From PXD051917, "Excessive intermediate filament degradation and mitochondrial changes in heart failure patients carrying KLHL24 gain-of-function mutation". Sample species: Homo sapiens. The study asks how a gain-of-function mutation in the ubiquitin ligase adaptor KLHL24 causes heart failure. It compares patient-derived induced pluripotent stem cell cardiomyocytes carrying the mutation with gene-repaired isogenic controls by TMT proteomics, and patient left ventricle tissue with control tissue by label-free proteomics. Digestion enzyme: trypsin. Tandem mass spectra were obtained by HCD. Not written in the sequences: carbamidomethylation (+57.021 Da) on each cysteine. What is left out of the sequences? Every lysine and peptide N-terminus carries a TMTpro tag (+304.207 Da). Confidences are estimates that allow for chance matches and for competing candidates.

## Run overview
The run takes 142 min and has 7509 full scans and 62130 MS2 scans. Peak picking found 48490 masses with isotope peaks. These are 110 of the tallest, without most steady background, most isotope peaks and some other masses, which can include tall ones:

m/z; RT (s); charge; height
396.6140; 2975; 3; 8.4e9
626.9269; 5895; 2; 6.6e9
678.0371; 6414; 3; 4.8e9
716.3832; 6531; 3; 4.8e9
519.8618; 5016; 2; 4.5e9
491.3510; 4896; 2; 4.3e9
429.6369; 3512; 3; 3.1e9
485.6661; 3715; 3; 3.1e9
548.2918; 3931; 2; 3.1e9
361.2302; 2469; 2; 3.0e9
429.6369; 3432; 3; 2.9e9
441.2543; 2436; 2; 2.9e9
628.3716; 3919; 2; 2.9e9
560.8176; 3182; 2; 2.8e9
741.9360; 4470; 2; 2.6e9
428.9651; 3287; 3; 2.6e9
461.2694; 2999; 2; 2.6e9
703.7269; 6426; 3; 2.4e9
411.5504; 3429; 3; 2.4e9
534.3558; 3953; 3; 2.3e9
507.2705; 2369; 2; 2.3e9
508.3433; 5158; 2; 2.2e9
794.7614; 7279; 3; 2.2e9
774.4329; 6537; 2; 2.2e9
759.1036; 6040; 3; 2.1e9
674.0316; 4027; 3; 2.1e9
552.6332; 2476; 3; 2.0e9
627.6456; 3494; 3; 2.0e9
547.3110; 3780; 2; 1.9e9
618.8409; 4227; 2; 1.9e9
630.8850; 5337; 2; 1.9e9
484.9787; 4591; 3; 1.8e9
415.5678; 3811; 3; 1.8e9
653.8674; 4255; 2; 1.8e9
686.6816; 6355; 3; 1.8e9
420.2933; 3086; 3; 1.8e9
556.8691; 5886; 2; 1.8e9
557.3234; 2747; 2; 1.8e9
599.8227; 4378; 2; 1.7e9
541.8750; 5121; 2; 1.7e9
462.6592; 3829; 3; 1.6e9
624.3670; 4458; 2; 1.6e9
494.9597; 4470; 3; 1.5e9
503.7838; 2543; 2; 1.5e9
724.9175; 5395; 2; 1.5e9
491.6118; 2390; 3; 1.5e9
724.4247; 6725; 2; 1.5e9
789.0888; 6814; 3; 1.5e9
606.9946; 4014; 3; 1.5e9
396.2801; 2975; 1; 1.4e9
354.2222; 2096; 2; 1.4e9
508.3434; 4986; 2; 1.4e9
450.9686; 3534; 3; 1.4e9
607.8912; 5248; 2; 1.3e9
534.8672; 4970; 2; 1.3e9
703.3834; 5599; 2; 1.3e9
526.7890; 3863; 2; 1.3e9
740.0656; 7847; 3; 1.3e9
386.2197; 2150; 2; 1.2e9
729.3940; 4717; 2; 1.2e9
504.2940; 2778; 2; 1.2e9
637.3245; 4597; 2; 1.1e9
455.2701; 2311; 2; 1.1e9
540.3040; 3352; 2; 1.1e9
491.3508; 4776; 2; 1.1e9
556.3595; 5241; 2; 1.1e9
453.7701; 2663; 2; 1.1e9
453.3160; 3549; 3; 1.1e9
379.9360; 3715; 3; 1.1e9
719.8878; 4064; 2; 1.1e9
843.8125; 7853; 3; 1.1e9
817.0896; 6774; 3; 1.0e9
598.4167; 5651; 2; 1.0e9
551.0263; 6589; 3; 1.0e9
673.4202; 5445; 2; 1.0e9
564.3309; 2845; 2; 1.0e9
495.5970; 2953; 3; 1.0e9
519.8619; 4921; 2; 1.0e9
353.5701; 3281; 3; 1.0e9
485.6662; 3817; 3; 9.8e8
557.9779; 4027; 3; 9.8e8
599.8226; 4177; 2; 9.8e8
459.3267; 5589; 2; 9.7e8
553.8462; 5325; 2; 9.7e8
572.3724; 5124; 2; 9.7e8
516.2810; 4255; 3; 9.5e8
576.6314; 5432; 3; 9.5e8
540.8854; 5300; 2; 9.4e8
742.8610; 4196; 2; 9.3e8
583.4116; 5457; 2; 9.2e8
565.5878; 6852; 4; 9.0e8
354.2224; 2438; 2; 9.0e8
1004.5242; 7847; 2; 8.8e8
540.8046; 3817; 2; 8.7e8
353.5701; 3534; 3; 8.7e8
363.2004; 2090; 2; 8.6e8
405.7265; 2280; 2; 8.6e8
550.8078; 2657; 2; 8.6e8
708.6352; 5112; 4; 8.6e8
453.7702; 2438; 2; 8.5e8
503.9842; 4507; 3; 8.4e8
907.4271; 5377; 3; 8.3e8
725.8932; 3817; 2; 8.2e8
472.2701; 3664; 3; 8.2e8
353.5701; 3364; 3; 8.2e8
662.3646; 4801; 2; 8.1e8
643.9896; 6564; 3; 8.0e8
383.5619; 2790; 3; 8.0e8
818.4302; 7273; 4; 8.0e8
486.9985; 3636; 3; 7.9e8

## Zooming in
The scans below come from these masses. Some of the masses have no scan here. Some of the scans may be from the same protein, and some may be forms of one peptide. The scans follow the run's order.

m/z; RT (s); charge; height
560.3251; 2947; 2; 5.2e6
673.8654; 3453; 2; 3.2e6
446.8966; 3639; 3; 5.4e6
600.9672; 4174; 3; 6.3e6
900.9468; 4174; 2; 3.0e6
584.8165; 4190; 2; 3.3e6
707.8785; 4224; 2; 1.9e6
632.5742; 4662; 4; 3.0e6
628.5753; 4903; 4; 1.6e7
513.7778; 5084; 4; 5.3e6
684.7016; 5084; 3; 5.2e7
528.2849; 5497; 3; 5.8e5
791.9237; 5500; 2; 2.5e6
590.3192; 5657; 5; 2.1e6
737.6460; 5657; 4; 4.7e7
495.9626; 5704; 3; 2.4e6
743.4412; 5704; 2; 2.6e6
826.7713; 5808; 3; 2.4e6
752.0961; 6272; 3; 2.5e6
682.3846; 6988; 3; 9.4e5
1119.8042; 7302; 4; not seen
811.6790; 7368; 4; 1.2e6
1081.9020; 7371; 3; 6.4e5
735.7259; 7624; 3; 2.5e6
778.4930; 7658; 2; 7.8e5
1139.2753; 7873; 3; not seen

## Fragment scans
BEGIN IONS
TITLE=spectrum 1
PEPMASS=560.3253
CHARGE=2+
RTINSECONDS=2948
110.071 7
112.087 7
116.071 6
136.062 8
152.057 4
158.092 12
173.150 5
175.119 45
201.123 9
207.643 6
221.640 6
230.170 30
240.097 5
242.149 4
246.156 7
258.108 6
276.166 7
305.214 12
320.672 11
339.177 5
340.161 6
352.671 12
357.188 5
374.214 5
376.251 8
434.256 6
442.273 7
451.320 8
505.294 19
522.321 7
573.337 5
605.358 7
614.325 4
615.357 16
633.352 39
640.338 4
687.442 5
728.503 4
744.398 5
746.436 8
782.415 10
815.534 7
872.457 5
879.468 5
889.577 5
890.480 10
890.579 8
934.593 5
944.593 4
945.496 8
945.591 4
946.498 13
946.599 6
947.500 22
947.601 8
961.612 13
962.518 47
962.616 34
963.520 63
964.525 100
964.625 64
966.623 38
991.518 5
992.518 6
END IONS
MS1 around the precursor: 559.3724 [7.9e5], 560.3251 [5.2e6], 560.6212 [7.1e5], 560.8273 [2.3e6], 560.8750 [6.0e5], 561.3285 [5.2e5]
Annotated peaks:
175.119  y1
246.156  y2
374.214  y3
615.357  y5
744.398  y6
376.251  b1
505.294  b2
633.352  b3
746.436  b4
158.092  y1-NH3
357.188  y3-NH3
605.358  a3
112.087  immonium R-NH3
305.214  cleaved tag
Peptide matches:
#1 AEQIQAR - very strong, 99%

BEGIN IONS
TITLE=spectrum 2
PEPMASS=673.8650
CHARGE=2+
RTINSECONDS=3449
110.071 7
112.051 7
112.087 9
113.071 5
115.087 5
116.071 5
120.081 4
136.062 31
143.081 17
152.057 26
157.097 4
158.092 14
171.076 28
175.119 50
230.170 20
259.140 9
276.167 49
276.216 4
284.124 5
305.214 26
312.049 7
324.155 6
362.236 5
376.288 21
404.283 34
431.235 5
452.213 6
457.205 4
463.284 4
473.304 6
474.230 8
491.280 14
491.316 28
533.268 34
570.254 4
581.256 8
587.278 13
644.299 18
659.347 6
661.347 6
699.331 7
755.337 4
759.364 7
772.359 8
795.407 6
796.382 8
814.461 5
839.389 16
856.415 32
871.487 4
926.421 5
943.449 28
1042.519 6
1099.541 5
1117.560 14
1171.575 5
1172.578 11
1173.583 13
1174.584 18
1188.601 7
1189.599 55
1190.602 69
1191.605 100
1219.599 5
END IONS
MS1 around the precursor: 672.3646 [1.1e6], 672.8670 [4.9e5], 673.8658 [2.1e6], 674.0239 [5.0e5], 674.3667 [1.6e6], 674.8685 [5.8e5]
Annotated peaks:
175.119  y1
276.167  y2
533.268  y5
759.364  y7
856.415  y8
943.449  y9
404.283  b1
491.316  b2
814.461  b5
871.487  b6
158.092  y1-NH3
259.140  y2-NH3
644.299  y6-H2O
839.389  y8-NH3
926.421  y9-NH3
473.304  b2-H2O
376.288  a1
284.124  internal-PEG
324.155  internal-PPE
452.213  internal-PPEGA
581.256  internal-PPEGAE
112.087  immonium R-NH3
305.214  cleaved tag
Peptide matches:
#1 VSPPEGAETR - very strong, 99%

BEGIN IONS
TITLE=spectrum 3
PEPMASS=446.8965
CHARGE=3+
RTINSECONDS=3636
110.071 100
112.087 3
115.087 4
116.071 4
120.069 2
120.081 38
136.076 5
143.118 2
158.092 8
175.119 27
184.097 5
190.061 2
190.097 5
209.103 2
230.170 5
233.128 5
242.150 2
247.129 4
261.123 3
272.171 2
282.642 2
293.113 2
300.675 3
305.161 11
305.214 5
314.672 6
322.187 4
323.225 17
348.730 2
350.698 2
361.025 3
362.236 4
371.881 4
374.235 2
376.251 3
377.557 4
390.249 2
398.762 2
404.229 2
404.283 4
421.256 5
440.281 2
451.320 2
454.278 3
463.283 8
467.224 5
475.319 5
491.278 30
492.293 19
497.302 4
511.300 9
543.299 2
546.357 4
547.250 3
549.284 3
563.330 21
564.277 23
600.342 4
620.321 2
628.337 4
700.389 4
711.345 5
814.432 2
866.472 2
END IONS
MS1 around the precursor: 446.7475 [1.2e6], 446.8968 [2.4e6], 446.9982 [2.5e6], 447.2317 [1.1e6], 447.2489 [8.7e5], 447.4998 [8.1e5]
Annotated peaks:
175.119  y1
272.171  y2
549.284  b2
620.321  b3
158.092  y1-NH3
110.071  immonium H
112.087  immonium R-NH3
120.081  immonium F
136.076  immonium Y
305.214  cleaved tag
Peptide matches:
#1 DEAFYHPR - moderate, 80%

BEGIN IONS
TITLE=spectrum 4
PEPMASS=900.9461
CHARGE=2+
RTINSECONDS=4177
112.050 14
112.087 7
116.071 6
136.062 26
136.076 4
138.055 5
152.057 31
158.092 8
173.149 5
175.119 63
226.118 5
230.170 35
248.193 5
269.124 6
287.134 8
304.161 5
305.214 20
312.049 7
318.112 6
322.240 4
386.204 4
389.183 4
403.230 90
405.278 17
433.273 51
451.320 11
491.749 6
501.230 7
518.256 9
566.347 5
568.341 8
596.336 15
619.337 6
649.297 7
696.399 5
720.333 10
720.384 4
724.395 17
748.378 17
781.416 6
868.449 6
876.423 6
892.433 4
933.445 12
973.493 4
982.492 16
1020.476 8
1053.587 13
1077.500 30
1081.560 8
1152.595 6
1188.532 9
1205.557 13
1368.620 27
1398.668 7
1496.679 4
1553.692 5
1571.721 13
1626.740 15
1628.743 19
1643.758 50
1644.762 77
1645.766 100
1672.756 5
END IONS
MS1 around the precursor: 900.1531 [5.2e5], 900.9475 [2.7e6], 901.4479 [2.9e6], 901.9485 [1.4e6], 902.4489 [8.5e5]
Annotated peaks:
175.119  y1
304.161  y2
403.230  y3
518.256  y4
649.297  y5
720.333  y6
876.423  y8
933.445  y9
1020.476  y10
1077.500  y11
1205.557  y12
1368.620  y13
433.273  b1
596.336  b2
724.395  b3
781.416  b4
868.449  b5
982.492  b7
1081.560  b8
1152.595  b9
1398.668  b11
158.092  y1-NH3
287.134  y2-NH3
386.204  y3-NH3
501.230  y4-NH3
1188.532  y12-NH3
405.278  a1
568.341  a2
696.399  a3
892.433  prec-NH3++
318.112  internal-AMD
112.087  immonium R-NH3
136.076  immonium Y
305.214  cleaved tag
Peptide matches:
#1 QYQGSGGVAMDVER - very strong, 99%

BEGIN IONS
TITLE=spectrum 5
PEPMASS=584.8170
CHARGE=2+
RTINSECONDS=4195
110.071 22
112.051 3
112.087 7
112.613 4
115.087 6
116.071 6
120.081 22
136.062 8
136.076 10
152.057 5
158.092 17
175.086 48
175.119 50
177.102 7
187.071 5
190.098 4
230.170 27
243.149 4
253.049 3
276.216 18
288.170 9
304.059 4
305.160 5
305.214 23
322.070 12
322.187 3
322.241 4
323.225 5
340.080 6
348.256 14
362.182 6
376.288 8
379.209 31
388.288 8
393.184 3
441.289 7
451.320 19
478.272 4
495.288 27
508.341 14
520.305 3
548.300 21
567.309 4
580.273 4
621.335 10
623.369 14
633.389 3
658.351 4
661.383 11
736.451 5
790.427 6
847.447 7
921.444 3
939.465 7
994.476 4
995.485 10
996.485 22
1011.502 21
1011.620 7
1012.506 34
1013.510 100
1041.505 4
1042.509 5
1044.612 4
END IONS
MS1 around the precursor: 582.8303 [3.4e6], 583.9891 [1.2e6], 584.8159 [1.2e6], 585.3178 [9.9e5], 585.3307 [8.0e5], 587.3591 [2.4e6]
Annotated peaks:
175.119  y1
322.187  y2
379.209  y3
621.335  y5
548.300  b3
661.383  b4
790.427  b5
847.447  b6
158.092  y1-NH3
305.160  y2-NH3
362.182  y3-NH3
520.305  a3
633.389  a4
112.087  immonium R-NH3
120.081  immonium F
305.214  cleaved tag
Peptide matches:
#1 GGEIEGFR - very strong, 99%

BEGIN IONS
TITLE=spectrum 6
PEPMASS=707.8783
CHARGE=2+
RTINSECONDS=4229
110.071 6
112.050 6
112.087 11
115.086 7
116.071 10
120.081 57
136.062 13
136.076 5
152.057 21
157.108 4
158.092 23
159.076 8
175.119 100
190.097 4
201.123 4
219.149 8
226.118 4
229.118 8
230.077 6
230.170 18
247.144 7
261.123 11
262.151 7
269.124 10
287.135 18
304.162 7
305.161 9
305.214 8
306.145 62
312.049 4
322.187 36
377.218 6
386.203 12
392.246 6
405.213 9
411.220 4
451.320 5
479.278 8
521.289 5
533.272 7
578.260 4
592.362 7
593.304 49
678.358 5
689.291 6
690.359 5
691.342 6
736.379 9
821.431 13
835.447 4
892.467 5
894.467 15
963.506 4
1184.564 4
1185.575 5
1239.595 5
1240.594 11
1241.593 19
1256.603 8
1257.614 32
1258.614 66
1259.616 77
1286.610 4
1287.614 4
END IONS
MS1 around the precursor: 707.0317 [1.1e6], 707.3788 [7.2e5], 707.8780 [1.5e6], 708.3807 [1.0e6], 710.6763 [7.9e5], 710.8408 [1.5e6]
Annotated peaks:
175.119  y1
304.162  y2
894.467  y7
521.289  b2
736.379  b4
835.447  b5
157.108  y1-H2O
158.092  y1-NH3
287.135  y2-NH3
112.087  immonium R-NH3
136.076  immonium Y
305.214  cleaved tag
Peptide matches:
#1 TDTNVLYER - very strong, 99%

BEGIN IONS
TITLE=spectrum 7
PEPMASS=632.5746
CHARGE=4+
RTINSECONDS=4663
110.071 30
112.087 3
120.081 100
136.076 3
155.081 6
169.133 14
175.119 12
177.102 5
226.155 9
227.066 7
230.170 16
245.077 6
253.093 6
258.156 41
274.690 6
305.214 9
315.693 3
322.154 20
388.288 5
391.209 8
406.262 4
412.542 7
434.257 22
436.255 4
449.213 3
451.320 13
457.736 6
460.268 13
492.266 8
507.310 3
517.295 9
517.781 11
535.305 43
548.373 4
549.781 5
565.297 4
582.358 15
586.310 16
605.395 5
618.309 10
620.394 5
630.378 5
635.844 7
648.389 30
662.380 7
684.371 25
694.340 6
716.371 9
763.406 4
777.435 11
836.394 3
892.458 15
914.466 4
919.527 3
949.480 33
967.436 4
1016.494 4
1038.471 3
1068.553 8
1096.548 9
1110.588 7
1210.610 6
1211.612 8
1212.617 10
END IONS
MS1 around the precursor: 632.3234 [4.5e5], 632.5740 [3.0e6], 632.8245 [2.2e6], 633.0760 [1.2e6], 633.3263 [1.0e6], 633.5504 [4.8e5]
Annotated peaks:
175.119  y1
322.154  y2
492.266  y6++
549.781  y7++
618.309  y8++
412.542  y8+++
716.371  y10++
434.257  b1
535.305  b2
648.389  b3
777.435  b4
892.458  b5
949.480  b6
1096.548  b7
258.156  y2-CH4SO
919.527  y6-CH4SO
460.268  y6-CH4SO++
517.781  y7-CH4SO++
586.310  y8-CH4SO++
684.371  y10-CH4SO++
517.295  b2-H2O
630.378  b3-H2O
406.262  a1
507.310  a2
620.394  a3
1068.553  a7
227.066  internal-ED-H2O
245.077  internal-ED
253.093  internal-HD
449.213  internal-PVHD
662.380  internal-DGKG
110.071  immonium H
112.087  immonium R-NH3
120.081  immonium F
305.214  cleaved tag
Peptide matches:
#1 ETLEDGFPVHDGKGDM[Oxidation]R - very strong, 99%

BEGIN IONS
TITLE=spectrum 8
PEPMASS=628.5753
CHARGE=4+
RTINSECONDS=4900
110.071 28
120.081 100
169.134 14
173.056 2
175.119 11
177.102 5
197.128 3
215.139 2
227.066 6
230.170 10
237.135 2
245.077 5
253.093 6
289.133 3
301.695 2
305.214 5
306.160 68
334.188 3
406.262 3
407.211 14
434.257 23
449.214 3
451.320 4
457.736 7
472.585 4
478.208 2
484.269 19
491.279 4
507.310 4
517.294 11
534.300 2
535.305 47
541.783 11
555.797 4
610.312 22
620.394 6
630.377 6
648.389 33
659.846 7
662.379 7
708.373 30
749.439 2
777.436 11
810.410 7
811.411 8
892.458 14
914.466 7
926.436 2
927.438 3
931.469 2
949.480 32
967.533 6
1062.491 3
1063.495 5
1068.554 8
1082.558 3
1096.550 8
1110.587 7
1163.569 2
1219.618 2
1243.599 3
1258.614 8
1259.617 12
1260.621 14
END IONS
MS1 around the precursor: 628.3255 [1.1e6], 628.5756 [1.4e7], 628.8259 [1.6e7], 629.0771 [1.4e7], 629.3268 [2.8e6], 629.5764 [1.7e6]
Compared with scan 7, this peptide measures about 16.00 Da lighter. Recurring here: scan 7's b1, b2, b3, b4, b5, b6, b7 and y1. Moved by the same mass, divided by the ion's charge: scan 7's y2 to 306.160, y6++ to 484.269, y7++ to 541.783, y8++ to 610.312, y8+++ to 407.211.
Annotated peaks:
175.119  y1
306.160  y2
478.208  y4
967.533  y6
484.269  y6++
1082.558  y7
541.783  y7++
1219.618  y8
610.312  y8++
407.211  y8+++
659.846  y9++
708.373  y10++
472.585  y10+++
810.410  y12++
434.257  b1
535.305  b2
648.389  b3
777.436  b4
892.458  b5
949.480  b6
1096.550  b7
289.133  y2-NH3
517.294  b2-H2O
630.377  b3-H2O
931.469  b6-H2O
406.262  a1
507.310  a2
620.394  a3
749.439  a4
1068.554  a7
169.134  internal-PV-CO
173.056  internal-DG
197.128  internal-PV
215.139  internal-TL
227.066  internal-ED-H2O
237.135  internal-VH
245.077  internal-ED
253.093  internal-HD
334.188  internal-PVH
449.214  internal-PVHD
662.379  internal-DGKG
110.071  immonium H
120.081  immonium F
305.214  cleaved tag
Peptide matches:
#1 ETLEDGFPVHDGKGDMR - very strong, 99%

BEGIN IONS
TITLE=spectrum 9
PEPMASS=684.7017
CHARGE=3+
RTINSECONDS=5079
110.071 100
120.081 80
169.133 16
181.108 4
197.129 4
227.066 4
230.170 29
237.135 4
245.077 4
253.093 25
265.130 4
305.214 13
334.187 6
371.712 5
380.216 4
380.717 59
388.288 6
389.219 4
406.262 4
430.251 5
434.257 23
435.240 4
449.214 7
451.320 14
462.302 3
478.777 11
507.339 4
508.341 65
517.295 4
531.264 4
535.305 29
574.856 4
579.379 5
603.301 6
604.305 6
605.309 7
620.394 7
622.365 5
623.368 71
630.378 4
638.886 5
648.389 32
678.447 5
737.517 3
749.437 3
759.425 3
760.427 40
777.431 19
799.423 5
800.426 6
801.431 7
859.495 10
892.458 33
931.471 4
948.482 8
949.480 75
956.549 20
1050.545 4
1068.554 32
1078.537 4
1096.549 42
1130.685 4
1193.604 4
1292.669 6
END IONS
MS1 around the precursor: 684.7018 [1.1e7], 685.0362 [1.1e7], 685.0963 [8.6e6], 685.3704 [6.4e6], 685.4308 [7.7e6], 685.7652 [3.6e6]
Relative to scan 8, the neutral mass is about 459.19 Da lighter. The peaks in common include scan 8's b1, b2, b3, b4, b5, b6 and b7. Shifted by that mass, divided by the ion's charge: that scan's y6 to 508.341 (y2 here), y7 to 623.368 (y3 here), y8 to 760.427 (y4 here), y8++ to 380.717 (y4++ here), y9++ to 430.251 (y5++ here).
Annotated peaks:
451.320  y1
508.341  y2
623.368  y3
760.427  y4
380.717  y4++
859.495  y5
430.251  y5++
956.549  y6
478.777  y6++
434.257  b1
535.305  b2
648.389  b3
777.431  b4
892.458  b5
949.480  b6
1096.549  b7
1193.604  b8
1292.669  b9
371.712  y4-H2O++
517.295  b2-H2O
630.378  b3-H2O
759.425  b4-H2O
931.471  b6-H2O
1078.537  b7-H2O
406.262  a1
620.394  a3
749.437  a4
1068.554  a7
169.133  internal-PV-CO
197.129  internal-PV
227.066  internal-ED-H2O
237.135  internal-VH
245.077  internal-ED
253.093  internal-HD
334.187  internal-PVH
449.214  internal-PVHD
110.071  immonium H
120.081  immonium F
305.214  cleaved tag
Peptide matches:
#1 ETLEDGFPVHDGK - very strong, 99%

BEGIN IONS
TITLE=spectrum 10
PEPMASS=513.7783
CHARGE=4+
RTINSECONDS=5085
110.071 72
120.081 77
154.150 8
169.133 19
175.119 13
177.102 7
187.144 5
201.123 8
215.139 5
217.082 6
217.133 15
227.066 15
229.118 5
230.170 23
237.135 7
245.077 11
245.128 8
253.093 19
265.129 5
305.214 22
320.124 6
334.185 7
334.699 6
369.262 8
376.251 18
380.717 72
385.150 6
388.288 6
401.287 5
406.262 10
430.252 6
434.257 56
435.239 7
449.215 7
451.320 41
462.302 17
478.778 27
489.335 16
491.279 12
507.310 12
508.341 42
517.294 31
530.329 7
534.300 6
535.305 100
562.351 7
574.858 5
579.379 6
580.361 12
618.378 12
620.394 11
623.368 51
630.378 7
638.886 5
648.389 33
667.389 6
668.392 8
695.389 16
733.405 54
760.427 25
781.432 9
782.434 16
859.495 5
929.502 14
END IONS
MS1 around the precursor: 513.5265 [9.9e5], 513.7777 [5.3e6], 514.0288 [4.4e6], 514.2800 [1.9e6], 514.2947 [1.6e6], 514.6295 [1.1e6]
Same neutral mass as scan 9, at another charge and at about the same time. Shared peaks include scan 9's y1, y2, y3, y4, y4++, y5, y5++ and y6++.
Annotated peaks:
451.320  y1
508.341  y2
623.368  y3
760.427  y4
380.717  y4++
859.495  y5
430.252  y5++
478.778  y6++
434.257  b1
535.305  b2
648.389  b3
517.294  b2-H2O
630.378  b3-H2O
406.262  a1
507.310  a2
620.394  a3
187.144  internal-TL-CO
215.139  internal-TL
217.082  internal-ED-CO
217.133  internal-FP-CO
227.066  internal-ED-H2O
237.135  internal-VH
245.077  internal-ED
245.128  internal-FP
253.093  internal-HD
320.124  internal-DGF
334.185  internal-PVH
449.215  internal-PVHD
110.071  immonium H
120.081  immonium F
305.214  cleaved tag
Peptide matches:
#1 ETLEDGFPVHDGK - very strong, 99%

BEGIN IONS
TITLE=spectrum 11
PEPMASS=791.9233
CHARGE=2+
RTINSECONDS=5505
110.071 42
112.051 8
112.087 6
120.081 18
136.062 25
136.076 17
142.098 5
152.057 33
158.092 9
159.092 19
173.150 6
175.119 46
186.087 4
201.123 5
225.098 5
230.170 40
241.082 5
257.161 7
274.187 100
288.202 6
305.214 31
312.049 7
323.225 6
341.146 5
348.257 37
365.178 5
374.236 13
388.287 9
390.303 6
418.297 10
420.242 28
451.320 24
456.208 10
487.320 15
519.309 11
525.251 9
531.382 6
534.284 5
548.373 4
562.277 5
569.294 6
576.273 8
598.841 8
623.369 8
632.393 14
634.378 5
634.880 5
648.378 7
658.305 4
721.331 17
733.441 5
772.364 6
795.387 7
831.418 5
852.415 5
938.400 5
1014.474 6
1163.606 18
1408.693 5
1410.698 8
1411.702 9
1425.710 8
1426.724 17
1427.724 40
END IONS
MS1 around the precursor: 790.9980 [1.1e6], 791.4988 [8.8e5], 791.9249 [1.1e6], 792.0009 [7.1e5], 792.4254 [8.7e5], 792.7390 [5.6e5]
Annotated peaks:
175.119  y1
274.187  y2
1163.606  y10
420.242  b1
519.309  b2
632.393  b3
733.441  b4
158.092  y1-NH3
257.161  y2-NH3
112.087  immonium R-NH3
120.081  immonium F
305.214  cleaved tag
Peptide matches:
#1 DVLTGQEFDVR - very strong, 99%

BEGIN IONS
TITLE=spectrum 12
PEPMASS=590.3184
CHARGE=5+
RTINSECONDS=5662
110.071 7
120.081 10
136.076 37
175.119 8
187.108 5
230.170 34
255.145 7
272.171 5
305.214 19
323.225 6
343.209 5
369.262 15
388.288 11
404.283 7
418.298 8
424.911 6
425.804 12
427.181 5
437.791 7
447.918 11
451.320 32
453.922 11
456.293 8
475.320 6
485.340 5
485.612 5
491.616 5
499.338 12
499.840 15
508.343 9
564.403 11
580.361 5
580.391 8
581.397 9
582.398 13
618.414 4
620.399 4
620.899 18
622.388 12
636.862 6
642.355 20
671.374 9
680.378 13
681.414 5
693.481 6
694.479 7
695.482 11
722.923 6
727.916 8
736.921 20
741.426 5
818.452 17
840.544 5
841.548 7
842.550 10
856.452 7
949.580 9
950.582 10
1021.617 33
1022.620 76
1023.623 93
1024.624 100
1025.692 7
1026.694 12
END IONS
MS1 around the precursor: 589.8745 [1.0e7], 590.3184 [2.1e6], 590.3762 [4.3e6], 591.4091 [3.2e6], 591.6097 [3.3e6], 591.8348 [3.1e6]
Annotated peaks:
175.119  y1
272.171  y2
343.209  y3
456.293  y4
642.355  y6
741.426  y7
856.452  y8
369.262  b1++
437.791  b2++
636.862  b6++
424.911  b6+++
680.378  b7++
453.922  b7+++
736.921  b8++
491.616  b8+++
818.452  b9++
255.145  y2-NH3
671.374  b7-H2O++
727.916  b8-H2O++
110.071  immonium H
136.076  immonium Y
305.214  cleaved tag
Peptide matches:
#1 KHPDADSLYVEEVDVGEIAPR - very strong, 99%

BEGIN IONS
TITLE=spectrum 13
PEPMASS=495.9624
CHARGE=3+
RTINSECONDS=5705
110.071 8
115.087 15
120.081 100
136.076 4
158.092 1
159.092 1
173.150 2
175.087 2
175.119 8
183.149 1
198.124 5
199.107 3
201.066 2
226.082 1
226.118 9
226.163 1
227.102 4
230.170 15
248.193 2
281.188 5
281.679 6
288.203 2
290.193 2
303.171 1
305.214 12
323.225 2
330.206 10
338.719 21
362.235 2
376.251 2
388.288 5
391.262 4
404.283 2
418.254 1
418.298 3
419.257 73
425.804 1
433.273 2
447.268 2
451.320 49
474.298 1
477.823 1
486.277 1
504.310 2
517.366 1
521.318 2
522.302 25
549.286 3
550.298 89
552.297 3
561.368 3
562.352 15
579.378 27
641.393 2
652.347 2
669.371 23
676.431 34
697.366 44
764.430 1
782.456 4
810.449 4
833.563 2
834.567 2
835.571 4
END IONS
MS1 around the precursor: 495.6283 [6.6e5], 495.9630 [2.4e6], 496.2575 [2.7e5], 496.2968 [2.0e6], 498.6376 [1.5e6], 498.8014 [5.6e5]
Annotated peaks:
451.320  y1
226.163  y1++
579.378  y2
290.193  y2++
676.431  y3
338.719  y3++
419.257  b1
550.298  b2
697.366  b3
810.449  b4
561.368  y2-H2O
562.352  y2-NH3
281.679  y2-NH3++
330.206  y3-NH3++
391.262  a1
522.302  a2
669.371  a3
782.456  a4
198.124  internal-PQ-CO
226.118  internal-PQ
120.081  immonium F
305.214  cleaved tag
Peptide matches:
#1 NMFLPQK - strong, 95%

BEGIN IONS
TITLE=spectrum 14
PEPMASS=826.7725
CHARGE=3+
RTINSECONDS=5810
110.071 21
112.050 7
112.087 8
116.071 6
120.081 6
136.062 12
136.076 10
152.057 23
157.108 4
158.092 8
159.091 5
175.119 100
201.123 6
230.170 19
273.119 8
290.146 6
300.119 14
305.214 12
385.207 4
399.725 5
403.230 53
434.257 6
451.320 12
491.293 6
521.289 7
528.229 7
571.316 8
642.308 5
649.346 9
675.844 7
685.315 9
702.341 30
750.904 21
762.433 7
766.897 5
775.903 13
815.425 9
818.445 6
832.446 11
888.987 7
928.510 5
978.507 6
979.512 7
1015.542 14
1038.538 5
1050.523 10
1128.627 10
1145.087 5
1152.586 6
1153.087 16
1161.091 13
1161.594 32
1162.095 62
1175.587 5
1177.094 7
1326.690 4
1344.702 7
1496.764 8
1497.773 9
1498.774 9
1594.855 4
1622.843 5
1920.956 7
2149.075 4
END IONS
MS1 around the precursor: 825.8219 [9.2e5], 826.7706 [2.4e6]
Annotated peaks:
175.119  y1
290.146  y2
403.230  y3
702.341  y6
815.425  y7
928.510  y8
1015.542  y9
1128.627  y10
1344.702  y12
750.904  y13++
979.512  y17++
521.289  b2
649.346  b3
762.433  b4
978.507  b6
675.844  b9++
775.903  b11++
832.446  b12++
888.987  b13++
1038.538  b16++
157.108  y1-H2O
158.092  y1-NH3
273.119  y2-NH3
685.315  y6-NH3
1326.690  y12-H2O
766.897  b11-H2O++
201.123  internal-IS
300.119  internal-PSD
528.229  internal-PSDID
112.087  immonium R-NH3
305.214  cleaved tag
Peptide matches:
#1 SEQLTDRSEISLLPSDIDR - very strong, 99%

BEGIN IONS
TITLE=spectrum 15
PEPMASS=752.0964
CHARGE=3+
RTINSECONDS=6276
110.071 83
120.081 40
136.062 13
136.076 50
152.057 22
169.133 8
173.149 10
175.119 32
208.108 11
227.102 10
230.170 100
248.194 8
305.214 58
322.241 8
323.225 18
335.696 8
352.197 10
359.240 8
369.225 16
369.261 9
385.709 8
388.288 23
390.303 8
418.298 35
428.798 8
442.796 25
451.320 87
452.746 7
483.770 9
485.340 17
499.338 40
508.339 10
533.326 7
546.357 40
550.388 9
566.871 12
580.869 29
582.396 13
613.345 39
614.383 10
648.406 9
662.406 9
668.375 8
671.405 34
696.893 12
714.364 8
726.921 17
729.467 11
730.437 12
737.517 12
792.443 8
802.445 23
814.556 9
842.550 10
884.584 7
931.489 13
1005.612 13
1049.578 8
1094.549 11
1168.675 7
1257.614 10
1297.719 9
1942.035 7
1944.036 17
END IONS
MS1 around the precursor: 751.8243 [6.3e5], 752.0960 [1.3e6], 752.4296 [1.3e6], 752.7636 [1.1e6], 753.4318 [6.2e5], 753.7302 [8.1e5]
Annotated peaks:
451.320  y1
614.383  y2
671.405  y3
802.445  y4
931.489  y5
1094.549  y6
1257.614  y7
737.517  b1
369.261  b1++
884.584  b2
442.796  b2++
499.338  b3++
580.869  b4++
662.406  b5++
726.921  b6++
792.443  b7++
120.081  immonium F
136.076  immonium Y
305.214  cleaved tag
Peptide matches:
#1 KFLYYEMGYK - very strong, 99%

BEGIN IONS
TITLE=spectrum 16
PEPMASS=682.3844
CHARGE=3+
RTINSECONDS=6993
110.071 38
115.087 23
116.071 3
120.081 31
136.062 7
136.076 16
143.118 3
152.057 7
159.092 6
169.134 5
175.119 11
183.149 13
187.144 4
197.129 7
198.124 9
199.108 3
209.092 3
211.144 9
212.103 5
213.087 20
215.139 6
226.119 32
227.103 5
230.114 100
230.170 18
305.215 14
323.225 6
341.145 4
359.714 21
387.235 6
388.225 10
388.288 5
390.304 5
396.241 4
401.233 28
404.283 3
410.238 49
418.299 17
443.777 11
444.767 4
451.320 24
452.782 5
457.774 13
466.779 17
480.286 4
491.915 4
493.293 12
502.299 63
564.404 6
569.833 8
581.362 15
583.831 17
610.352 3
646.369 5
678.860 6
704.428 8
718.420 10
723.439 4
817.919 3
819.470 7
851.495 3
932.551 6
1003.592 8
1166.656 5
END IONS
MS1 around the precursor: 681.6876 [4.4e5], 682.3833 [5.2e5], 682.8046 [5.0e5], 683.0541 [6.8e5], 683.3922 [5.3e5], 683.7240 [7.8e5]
Annotated peaks:
230.114  y2
418.299  b1
581.362  b2
718.420  b3
359.714  b3++
819.470  b4
410.238  b4++
932.551  b5
466.779  b5++
1003.592  b6
502.299  b6++
1166.656  b7
583.831  b7++
212.103  y2-H2O
213.087  y2-NH3
341.145  y3-NH3
401.233  b4-H2O++
457.774  b5-H2O++
493.293  b6-H2O++
390.304  a1
183.149  internal-PL-CO
187.144  internal-TI-CO
197.129  internal-TI-H2O
198.124  internal-PQ-CO
199.108  internal-TP
211.144  internal-PL
215.139  internal-TI
226.119  internal-PQ
110.071  immonium H
136.076  immonium Y
305.215  cleaved tag
Peptide matches:
#1 IYHTIAYLTPLPQPN - very strong, 99%

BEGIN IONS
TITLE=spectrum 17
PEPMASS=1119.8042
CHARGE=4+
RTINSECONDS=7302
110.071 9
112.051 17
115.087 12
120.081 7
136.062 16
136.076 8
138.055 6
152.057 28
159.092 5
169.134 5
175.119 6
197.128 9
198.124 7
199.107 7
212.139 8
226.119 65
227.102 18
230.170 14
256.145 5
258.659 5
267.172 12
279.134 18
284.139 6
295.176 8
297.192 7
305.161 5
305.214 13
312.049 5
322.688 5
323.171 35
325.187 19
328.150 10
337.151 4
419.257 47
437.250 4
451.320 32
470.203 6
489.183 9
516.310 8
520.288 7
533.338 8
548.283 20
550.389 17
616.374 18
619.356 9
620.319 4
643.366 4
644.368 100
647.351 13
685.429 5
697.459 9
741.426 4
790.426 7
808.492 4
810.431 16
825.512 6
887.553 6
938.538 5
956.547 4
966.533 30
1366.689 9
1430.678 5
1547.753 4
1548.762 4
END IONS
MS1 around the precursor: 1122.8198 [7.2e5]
Annotated peaks:
451.320  y1
550.389  y2
697.459  y3
825.512  y4
1547.753  y10
419.257  b1
516.310  b2
644.368  b3
741.426  b4
966.533  b6
808.492  y4-NH3
616.374  a3
938.538  a6
323.171  internal-PQP
325.187  internal-PQV
328.150  internal-PET
470.203  internal-PWAD
548.283  internal-PQPPQ
647.351  internal-PPQPQV
110.071  immonium H
120.081  immonium F
136.076  immonium Y
159.092  immonium W
305.214  cleaved tag
1548.762  y10 isotope
Peptide matches:
#1 NPQPPQPQVPETPWADEGGSVYHLTDEDFDQFVK - strong, 90%

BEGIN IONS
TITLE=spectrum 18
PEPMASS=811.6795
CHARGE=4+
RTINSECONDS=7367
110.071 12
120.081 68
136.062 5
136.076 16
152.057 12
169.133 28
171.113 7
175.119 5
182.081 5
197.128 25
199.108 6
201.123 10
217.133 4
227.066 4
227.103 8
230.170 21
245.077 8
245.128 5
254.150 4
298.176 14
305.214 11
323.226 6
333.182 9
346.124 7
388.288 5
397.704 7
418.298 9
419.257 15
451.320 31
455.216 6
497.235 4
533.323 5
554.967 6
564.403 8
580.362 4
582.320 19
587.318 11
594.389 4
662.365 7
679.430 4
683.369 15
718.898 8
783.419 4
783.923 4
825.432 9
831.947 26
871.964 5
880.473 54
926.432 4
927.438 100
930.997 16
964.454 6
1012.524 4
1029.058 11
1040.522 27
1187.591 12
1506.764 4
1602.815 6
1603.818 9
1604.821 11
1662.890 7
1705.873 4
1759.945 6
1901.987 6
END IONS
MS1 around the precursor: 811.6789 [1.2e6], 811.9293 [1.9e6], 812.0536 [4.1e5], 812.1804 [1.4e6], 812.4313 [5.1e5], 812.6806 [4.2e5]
Annotated peaks:
451.320  y1
580.362  y2
718.898  y9++
783.419  y10++
1662.890  y11
831.947  y11++
554.967  y11+++
1759.945  y12
880.473  y12++
587.318  y12+++
930.997  y13++
1029.058  y15++
419.257  b1
582.320  b2
683.369  b3
927.438  b5
1040.522  b6
1187.591  b7
871.964  y12-NH3++
1012.524  a6
169.133  internal-PV-CO
171.113  internal-TP-CO
197.128  internal-PV
199.108  internal-TP
201.123  internal-VT
217.133  internal-FP-CO
227.066  internal-ED-H2O
227.103  internal-PE
245.077  internal-ED
245.128  internal-FP
298.176  internal-PVT
346.124  internal-TED
120.081  immonium F
136.076  immonium Y
305.214  cleaved tag
783.923  y10++ isotope
Peptide matches:
#1 NYTEDIFPVTPPELEETIRDEK - very strong, 99%

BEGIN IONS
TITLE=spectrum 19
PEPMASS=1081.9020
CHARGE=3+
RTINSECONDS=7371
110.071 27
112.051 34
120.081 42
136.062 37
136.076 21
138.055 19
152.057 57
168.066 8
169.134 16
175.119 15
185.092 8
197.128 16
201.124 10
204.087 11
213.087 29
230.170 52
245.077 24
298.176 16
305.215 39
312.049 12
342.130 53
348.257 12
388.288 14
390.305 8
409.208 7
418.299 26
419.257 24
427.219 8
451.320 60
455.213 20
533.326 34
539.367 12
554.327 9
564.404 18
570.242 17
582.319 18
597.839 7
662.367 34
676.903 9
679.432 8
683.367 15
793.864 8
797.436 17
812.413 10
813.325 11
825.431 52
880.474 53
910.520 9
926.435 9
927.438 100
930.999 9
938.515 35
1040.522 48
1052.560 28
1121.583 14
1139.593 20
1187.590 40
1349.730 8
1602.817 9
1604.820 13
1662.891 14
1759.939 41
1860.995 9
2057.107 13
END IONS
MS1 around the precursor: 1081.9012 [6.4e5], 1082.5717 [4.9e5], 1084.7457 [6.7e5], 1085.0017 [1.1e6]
The same neutral mass as scan 18, in a different charge state and at about the same time. The peaks in common include scan 18's b5, b6, b7, y1, y11, y12, y12++ and y13++.
Annotated peaks:
451.320  y1
597.839  y7++
1662.891  y11
1759.939  y12
880.474  y12++
1860.995  y13
930.999  y13++
2057.107  y15
419.257  b1
582.319  b2
683.367  b3
812.413  b4
927.438  b5
1040.522  b6
1187.590  b7
554.327  a2
298.176  internal-PVT
120.081  immonium F
136.076  immonium Y
305.215  cleaved tag
Peptide matches:
#1 NYTEDIFPVTPPELEETIRDEK - very strong, 99%

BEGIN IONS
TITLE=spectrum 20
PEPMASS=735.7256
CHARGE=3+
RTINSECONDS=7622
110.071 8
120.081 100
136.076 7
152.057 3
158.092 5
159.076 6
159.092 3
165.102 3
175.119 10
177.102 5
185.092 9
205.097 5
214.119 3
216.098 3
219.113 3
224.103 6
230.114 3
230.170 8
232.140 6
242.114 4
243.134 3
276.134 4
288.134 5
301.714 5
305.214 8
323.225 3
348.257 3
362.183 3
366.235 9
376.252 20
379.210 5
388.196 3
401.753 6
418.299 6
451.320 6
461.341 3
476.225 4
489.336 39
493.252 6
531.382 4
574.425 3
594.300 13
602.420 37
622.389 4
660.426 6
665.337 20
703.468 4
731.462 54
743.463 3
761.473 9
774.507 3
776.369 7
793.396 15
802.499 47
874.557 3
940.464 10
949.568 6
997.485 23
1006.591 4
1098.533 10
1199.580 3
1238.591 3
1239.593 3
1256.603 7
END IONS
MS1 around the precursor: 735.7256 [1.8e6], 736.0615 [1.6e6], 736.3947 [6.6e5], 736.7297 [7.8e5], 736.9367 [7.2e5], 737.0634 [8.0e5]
Annotated peaks:
175.119  y1
232.140  y2
379.210  y3
493.252  y4
594.300  y5
665.337  y6
793.396  y7
940.464  y8
997.485  y9
1098.533  y10
1199.580  y11
1256.603  y12
376.252  b1
489.336  b2
602.420  b3
731.462  b4
802.499  b5
949.568  b6
1006.591  b7
158.092  y1-NH3
362.183  y3-NH3
476.225  y4-NH3
776.369  y7-NH3
388.196  y7-H2O++
1238.591  y12-H2O
348.257  a1
461.341  a2
574.425  a3
703.468  a4
774.507  a5
159.076  internal-GT
177.102  internal-FG-CO
205.097  internal-FG
216.098  internal-TN
219.113  internal-AF
243.134  internal-LE
276.134  internal-FQ
120.081  immonium F
305.214  cleaved tag
1239.593  y12-H2O isotope
Peptide matches:
#1 ALLEAFGTTGFQATNFGR - very strong, 99%

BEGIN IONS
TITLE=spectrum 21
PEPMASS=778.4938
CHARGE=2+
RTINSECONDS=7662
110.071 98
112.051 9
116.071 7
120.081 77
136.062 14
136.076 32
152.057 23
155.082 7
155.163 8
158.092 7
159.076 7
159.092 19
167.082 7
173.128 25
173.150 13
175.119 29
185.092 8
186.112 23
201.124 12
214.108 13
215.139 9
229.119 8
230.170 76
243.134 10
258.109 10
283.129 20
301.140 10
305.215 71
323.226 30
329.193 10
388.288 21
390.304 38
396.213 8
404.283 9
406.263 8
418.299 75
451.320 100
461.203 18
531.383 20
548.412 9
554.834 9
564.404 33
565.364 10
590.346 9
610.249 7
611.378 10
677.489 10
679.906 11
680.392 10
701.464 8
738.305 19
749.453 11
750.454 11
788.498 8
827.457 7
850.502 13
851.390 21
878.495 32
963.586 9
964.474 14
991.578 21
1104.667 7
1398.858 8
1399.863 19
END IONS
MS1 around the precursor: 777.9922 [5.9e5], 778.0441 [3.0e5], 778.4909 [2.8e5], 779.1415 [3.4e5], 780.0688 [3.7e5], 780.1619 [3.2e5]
Annotated peaks: none made
Peptide matches: no confident match

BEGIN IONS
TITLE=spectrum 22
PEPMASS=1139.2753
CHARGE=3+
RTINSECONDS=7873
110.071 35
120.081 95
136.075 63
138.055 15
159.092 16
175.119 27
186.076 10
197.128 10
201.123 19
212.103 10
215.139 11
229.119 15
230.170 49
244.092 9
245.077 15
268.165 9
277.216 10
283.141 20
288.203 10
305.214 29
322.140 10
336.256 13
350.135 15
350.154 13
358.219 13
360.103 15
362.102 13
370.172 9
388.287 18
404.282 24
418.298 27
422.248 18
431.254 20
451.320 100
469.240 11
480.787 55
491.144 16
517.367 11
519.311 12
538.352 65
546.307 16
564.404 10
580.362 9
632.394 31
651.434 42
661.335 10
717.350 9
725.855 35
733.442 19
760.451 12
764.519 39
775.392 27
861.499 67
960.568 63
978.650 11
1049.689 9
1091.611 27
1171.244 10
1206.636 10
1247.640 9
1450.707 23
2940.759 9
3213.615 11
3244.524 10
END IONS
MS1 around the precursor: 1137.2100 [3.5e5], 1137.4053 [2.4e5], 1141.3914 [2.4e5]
Annotated peaks:
451.320  y1
538.352  y2
651.434  y3
764.519  y4
978.650  y6
1049.689  y7
404.282  b1
519.311  b2
632.394  b3
733.442  b4
861.499  b5
960.568  b6
1091.611  b7
1206.636  b8
1450.707  b10
197.128  internal-LT-H2O
201.123  internal-LS
215.139  internal-LT
229.119  internal-DL
245.077  internal-DE
322.140  internal-ASY
350.154  internal-FMA
360.103  internal-DDE
362.102  internal-MDD
491.144  internal-MDDE
120.081  immonium F
136.075  immonium Y
305.214  cleaved tag
Peptide matches:
#1 VDLTQVMDDEVFMAFASYATIILSK - very strong, 99%

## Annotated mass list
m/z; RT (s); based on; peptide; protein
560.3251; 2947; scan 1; AEQIQAR; DERA
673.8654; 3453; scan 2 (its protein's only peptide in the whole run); VSPPEGAETR; SUGP1 (rests on one peptide)
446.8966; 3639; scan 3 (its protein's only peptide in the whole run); DEAFYHPR (uncertain); PAXIP1, if the peptide is right (rests on one peptide)
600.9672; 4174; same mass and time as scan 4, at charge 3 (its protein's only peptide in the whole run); QYQGSGGVAMDVER; TMEM222 (rests on one peptide)
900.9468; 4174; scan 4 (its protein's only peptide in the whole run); QYQGSGGVAMDVER; TMEM222 (rests on one peptide)
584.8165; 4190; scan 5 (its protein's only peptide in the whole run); GGEIEGFR; TGFB1 (rests on one peptide)
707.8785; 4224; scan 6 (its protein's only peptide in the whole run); TDTNVLYER; AK6 (rests on one peptide)
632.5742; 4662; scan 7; ETLEDGFPVHDGKGDM[Oxidation]R; HMOX2
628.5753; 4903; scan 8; ETLEDGFPVHDGKGDMR; HMOX2
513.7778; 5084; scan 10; ETLEDGFPVHDGK; HMOX2
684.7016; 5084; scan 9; ETLEDGFPVHDGK; HMOX2
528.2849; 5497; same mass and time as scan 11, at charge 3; DVLTGQEFDVR; GPD2
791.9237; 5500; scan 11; DVLTGQEFDVR; GPD2
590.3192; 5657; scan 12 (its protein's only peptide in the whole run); KHPDADSLYVEEVDVGEIAPR; AIMP1 (rests on one peptide)
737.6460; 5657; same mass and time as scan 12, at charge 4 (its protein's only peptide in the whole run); KHPDADSLYVEEVDVGEIAPR; AIMP1 (rests on one peptide)
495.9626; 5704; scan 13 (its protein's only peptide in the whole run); NMFLPQK; CUL5 (rests on one peptide)
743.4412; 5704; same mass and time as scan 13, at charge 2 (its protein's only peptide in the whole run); NMFLPQK; CUL5 (rests on one peptide)
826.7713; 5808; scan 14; SEQLTDRSEISLLPSDIDR; GPD2
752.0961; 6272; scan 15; KFLYYEMGYK; GPD2
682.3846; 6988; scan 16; IYHTIAYLTPLPQPN; MGST1
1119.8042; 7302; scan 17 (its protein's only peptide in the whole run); NPQPPQPQVPETPWADEGGSVYHLTDEDFDQFVK; PDIA5 (rests on one peptide)
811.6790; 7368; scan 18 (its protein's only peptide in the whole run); NYTEDIFPVTPPELEETIRDEK; LRIF1 (rests on one peptide)
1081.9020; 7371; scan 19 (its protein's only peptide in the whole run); NYTEDIFPVTPPELEETIRDEK; LRIF1 (rests on one peptide)
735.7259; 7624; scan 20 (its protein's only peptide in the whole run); ALLEAFGTTGFQATNFGR; DHPS (rests on one peptide)
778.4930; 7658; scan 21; unassigned; -
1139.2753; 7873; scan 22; VDLTQVMDDEVFMAFASYATIILSK; MGST1

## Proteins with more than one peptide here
- Scans 7, 8, 9 and 10: 2 peptides of Heme oxygenase 2 (HMOX2, P30519). These scans cover residues 247-263 of its 316 residues.
- Scans 11, 14 and 15: 3 peptides of Glycerol-3-phosphate dehydrogenase, mitochondrial (GPD2, P43304). These scans cover residues 272-282, 597-606 and 609-627 of its 727 residues.
- Scans 16 and 22: 2 peptides of Microsomal glutathione S-transferase 1 (MGST1, P10620). These scans cover residues 2-26 and 115-129 of its 155 residues.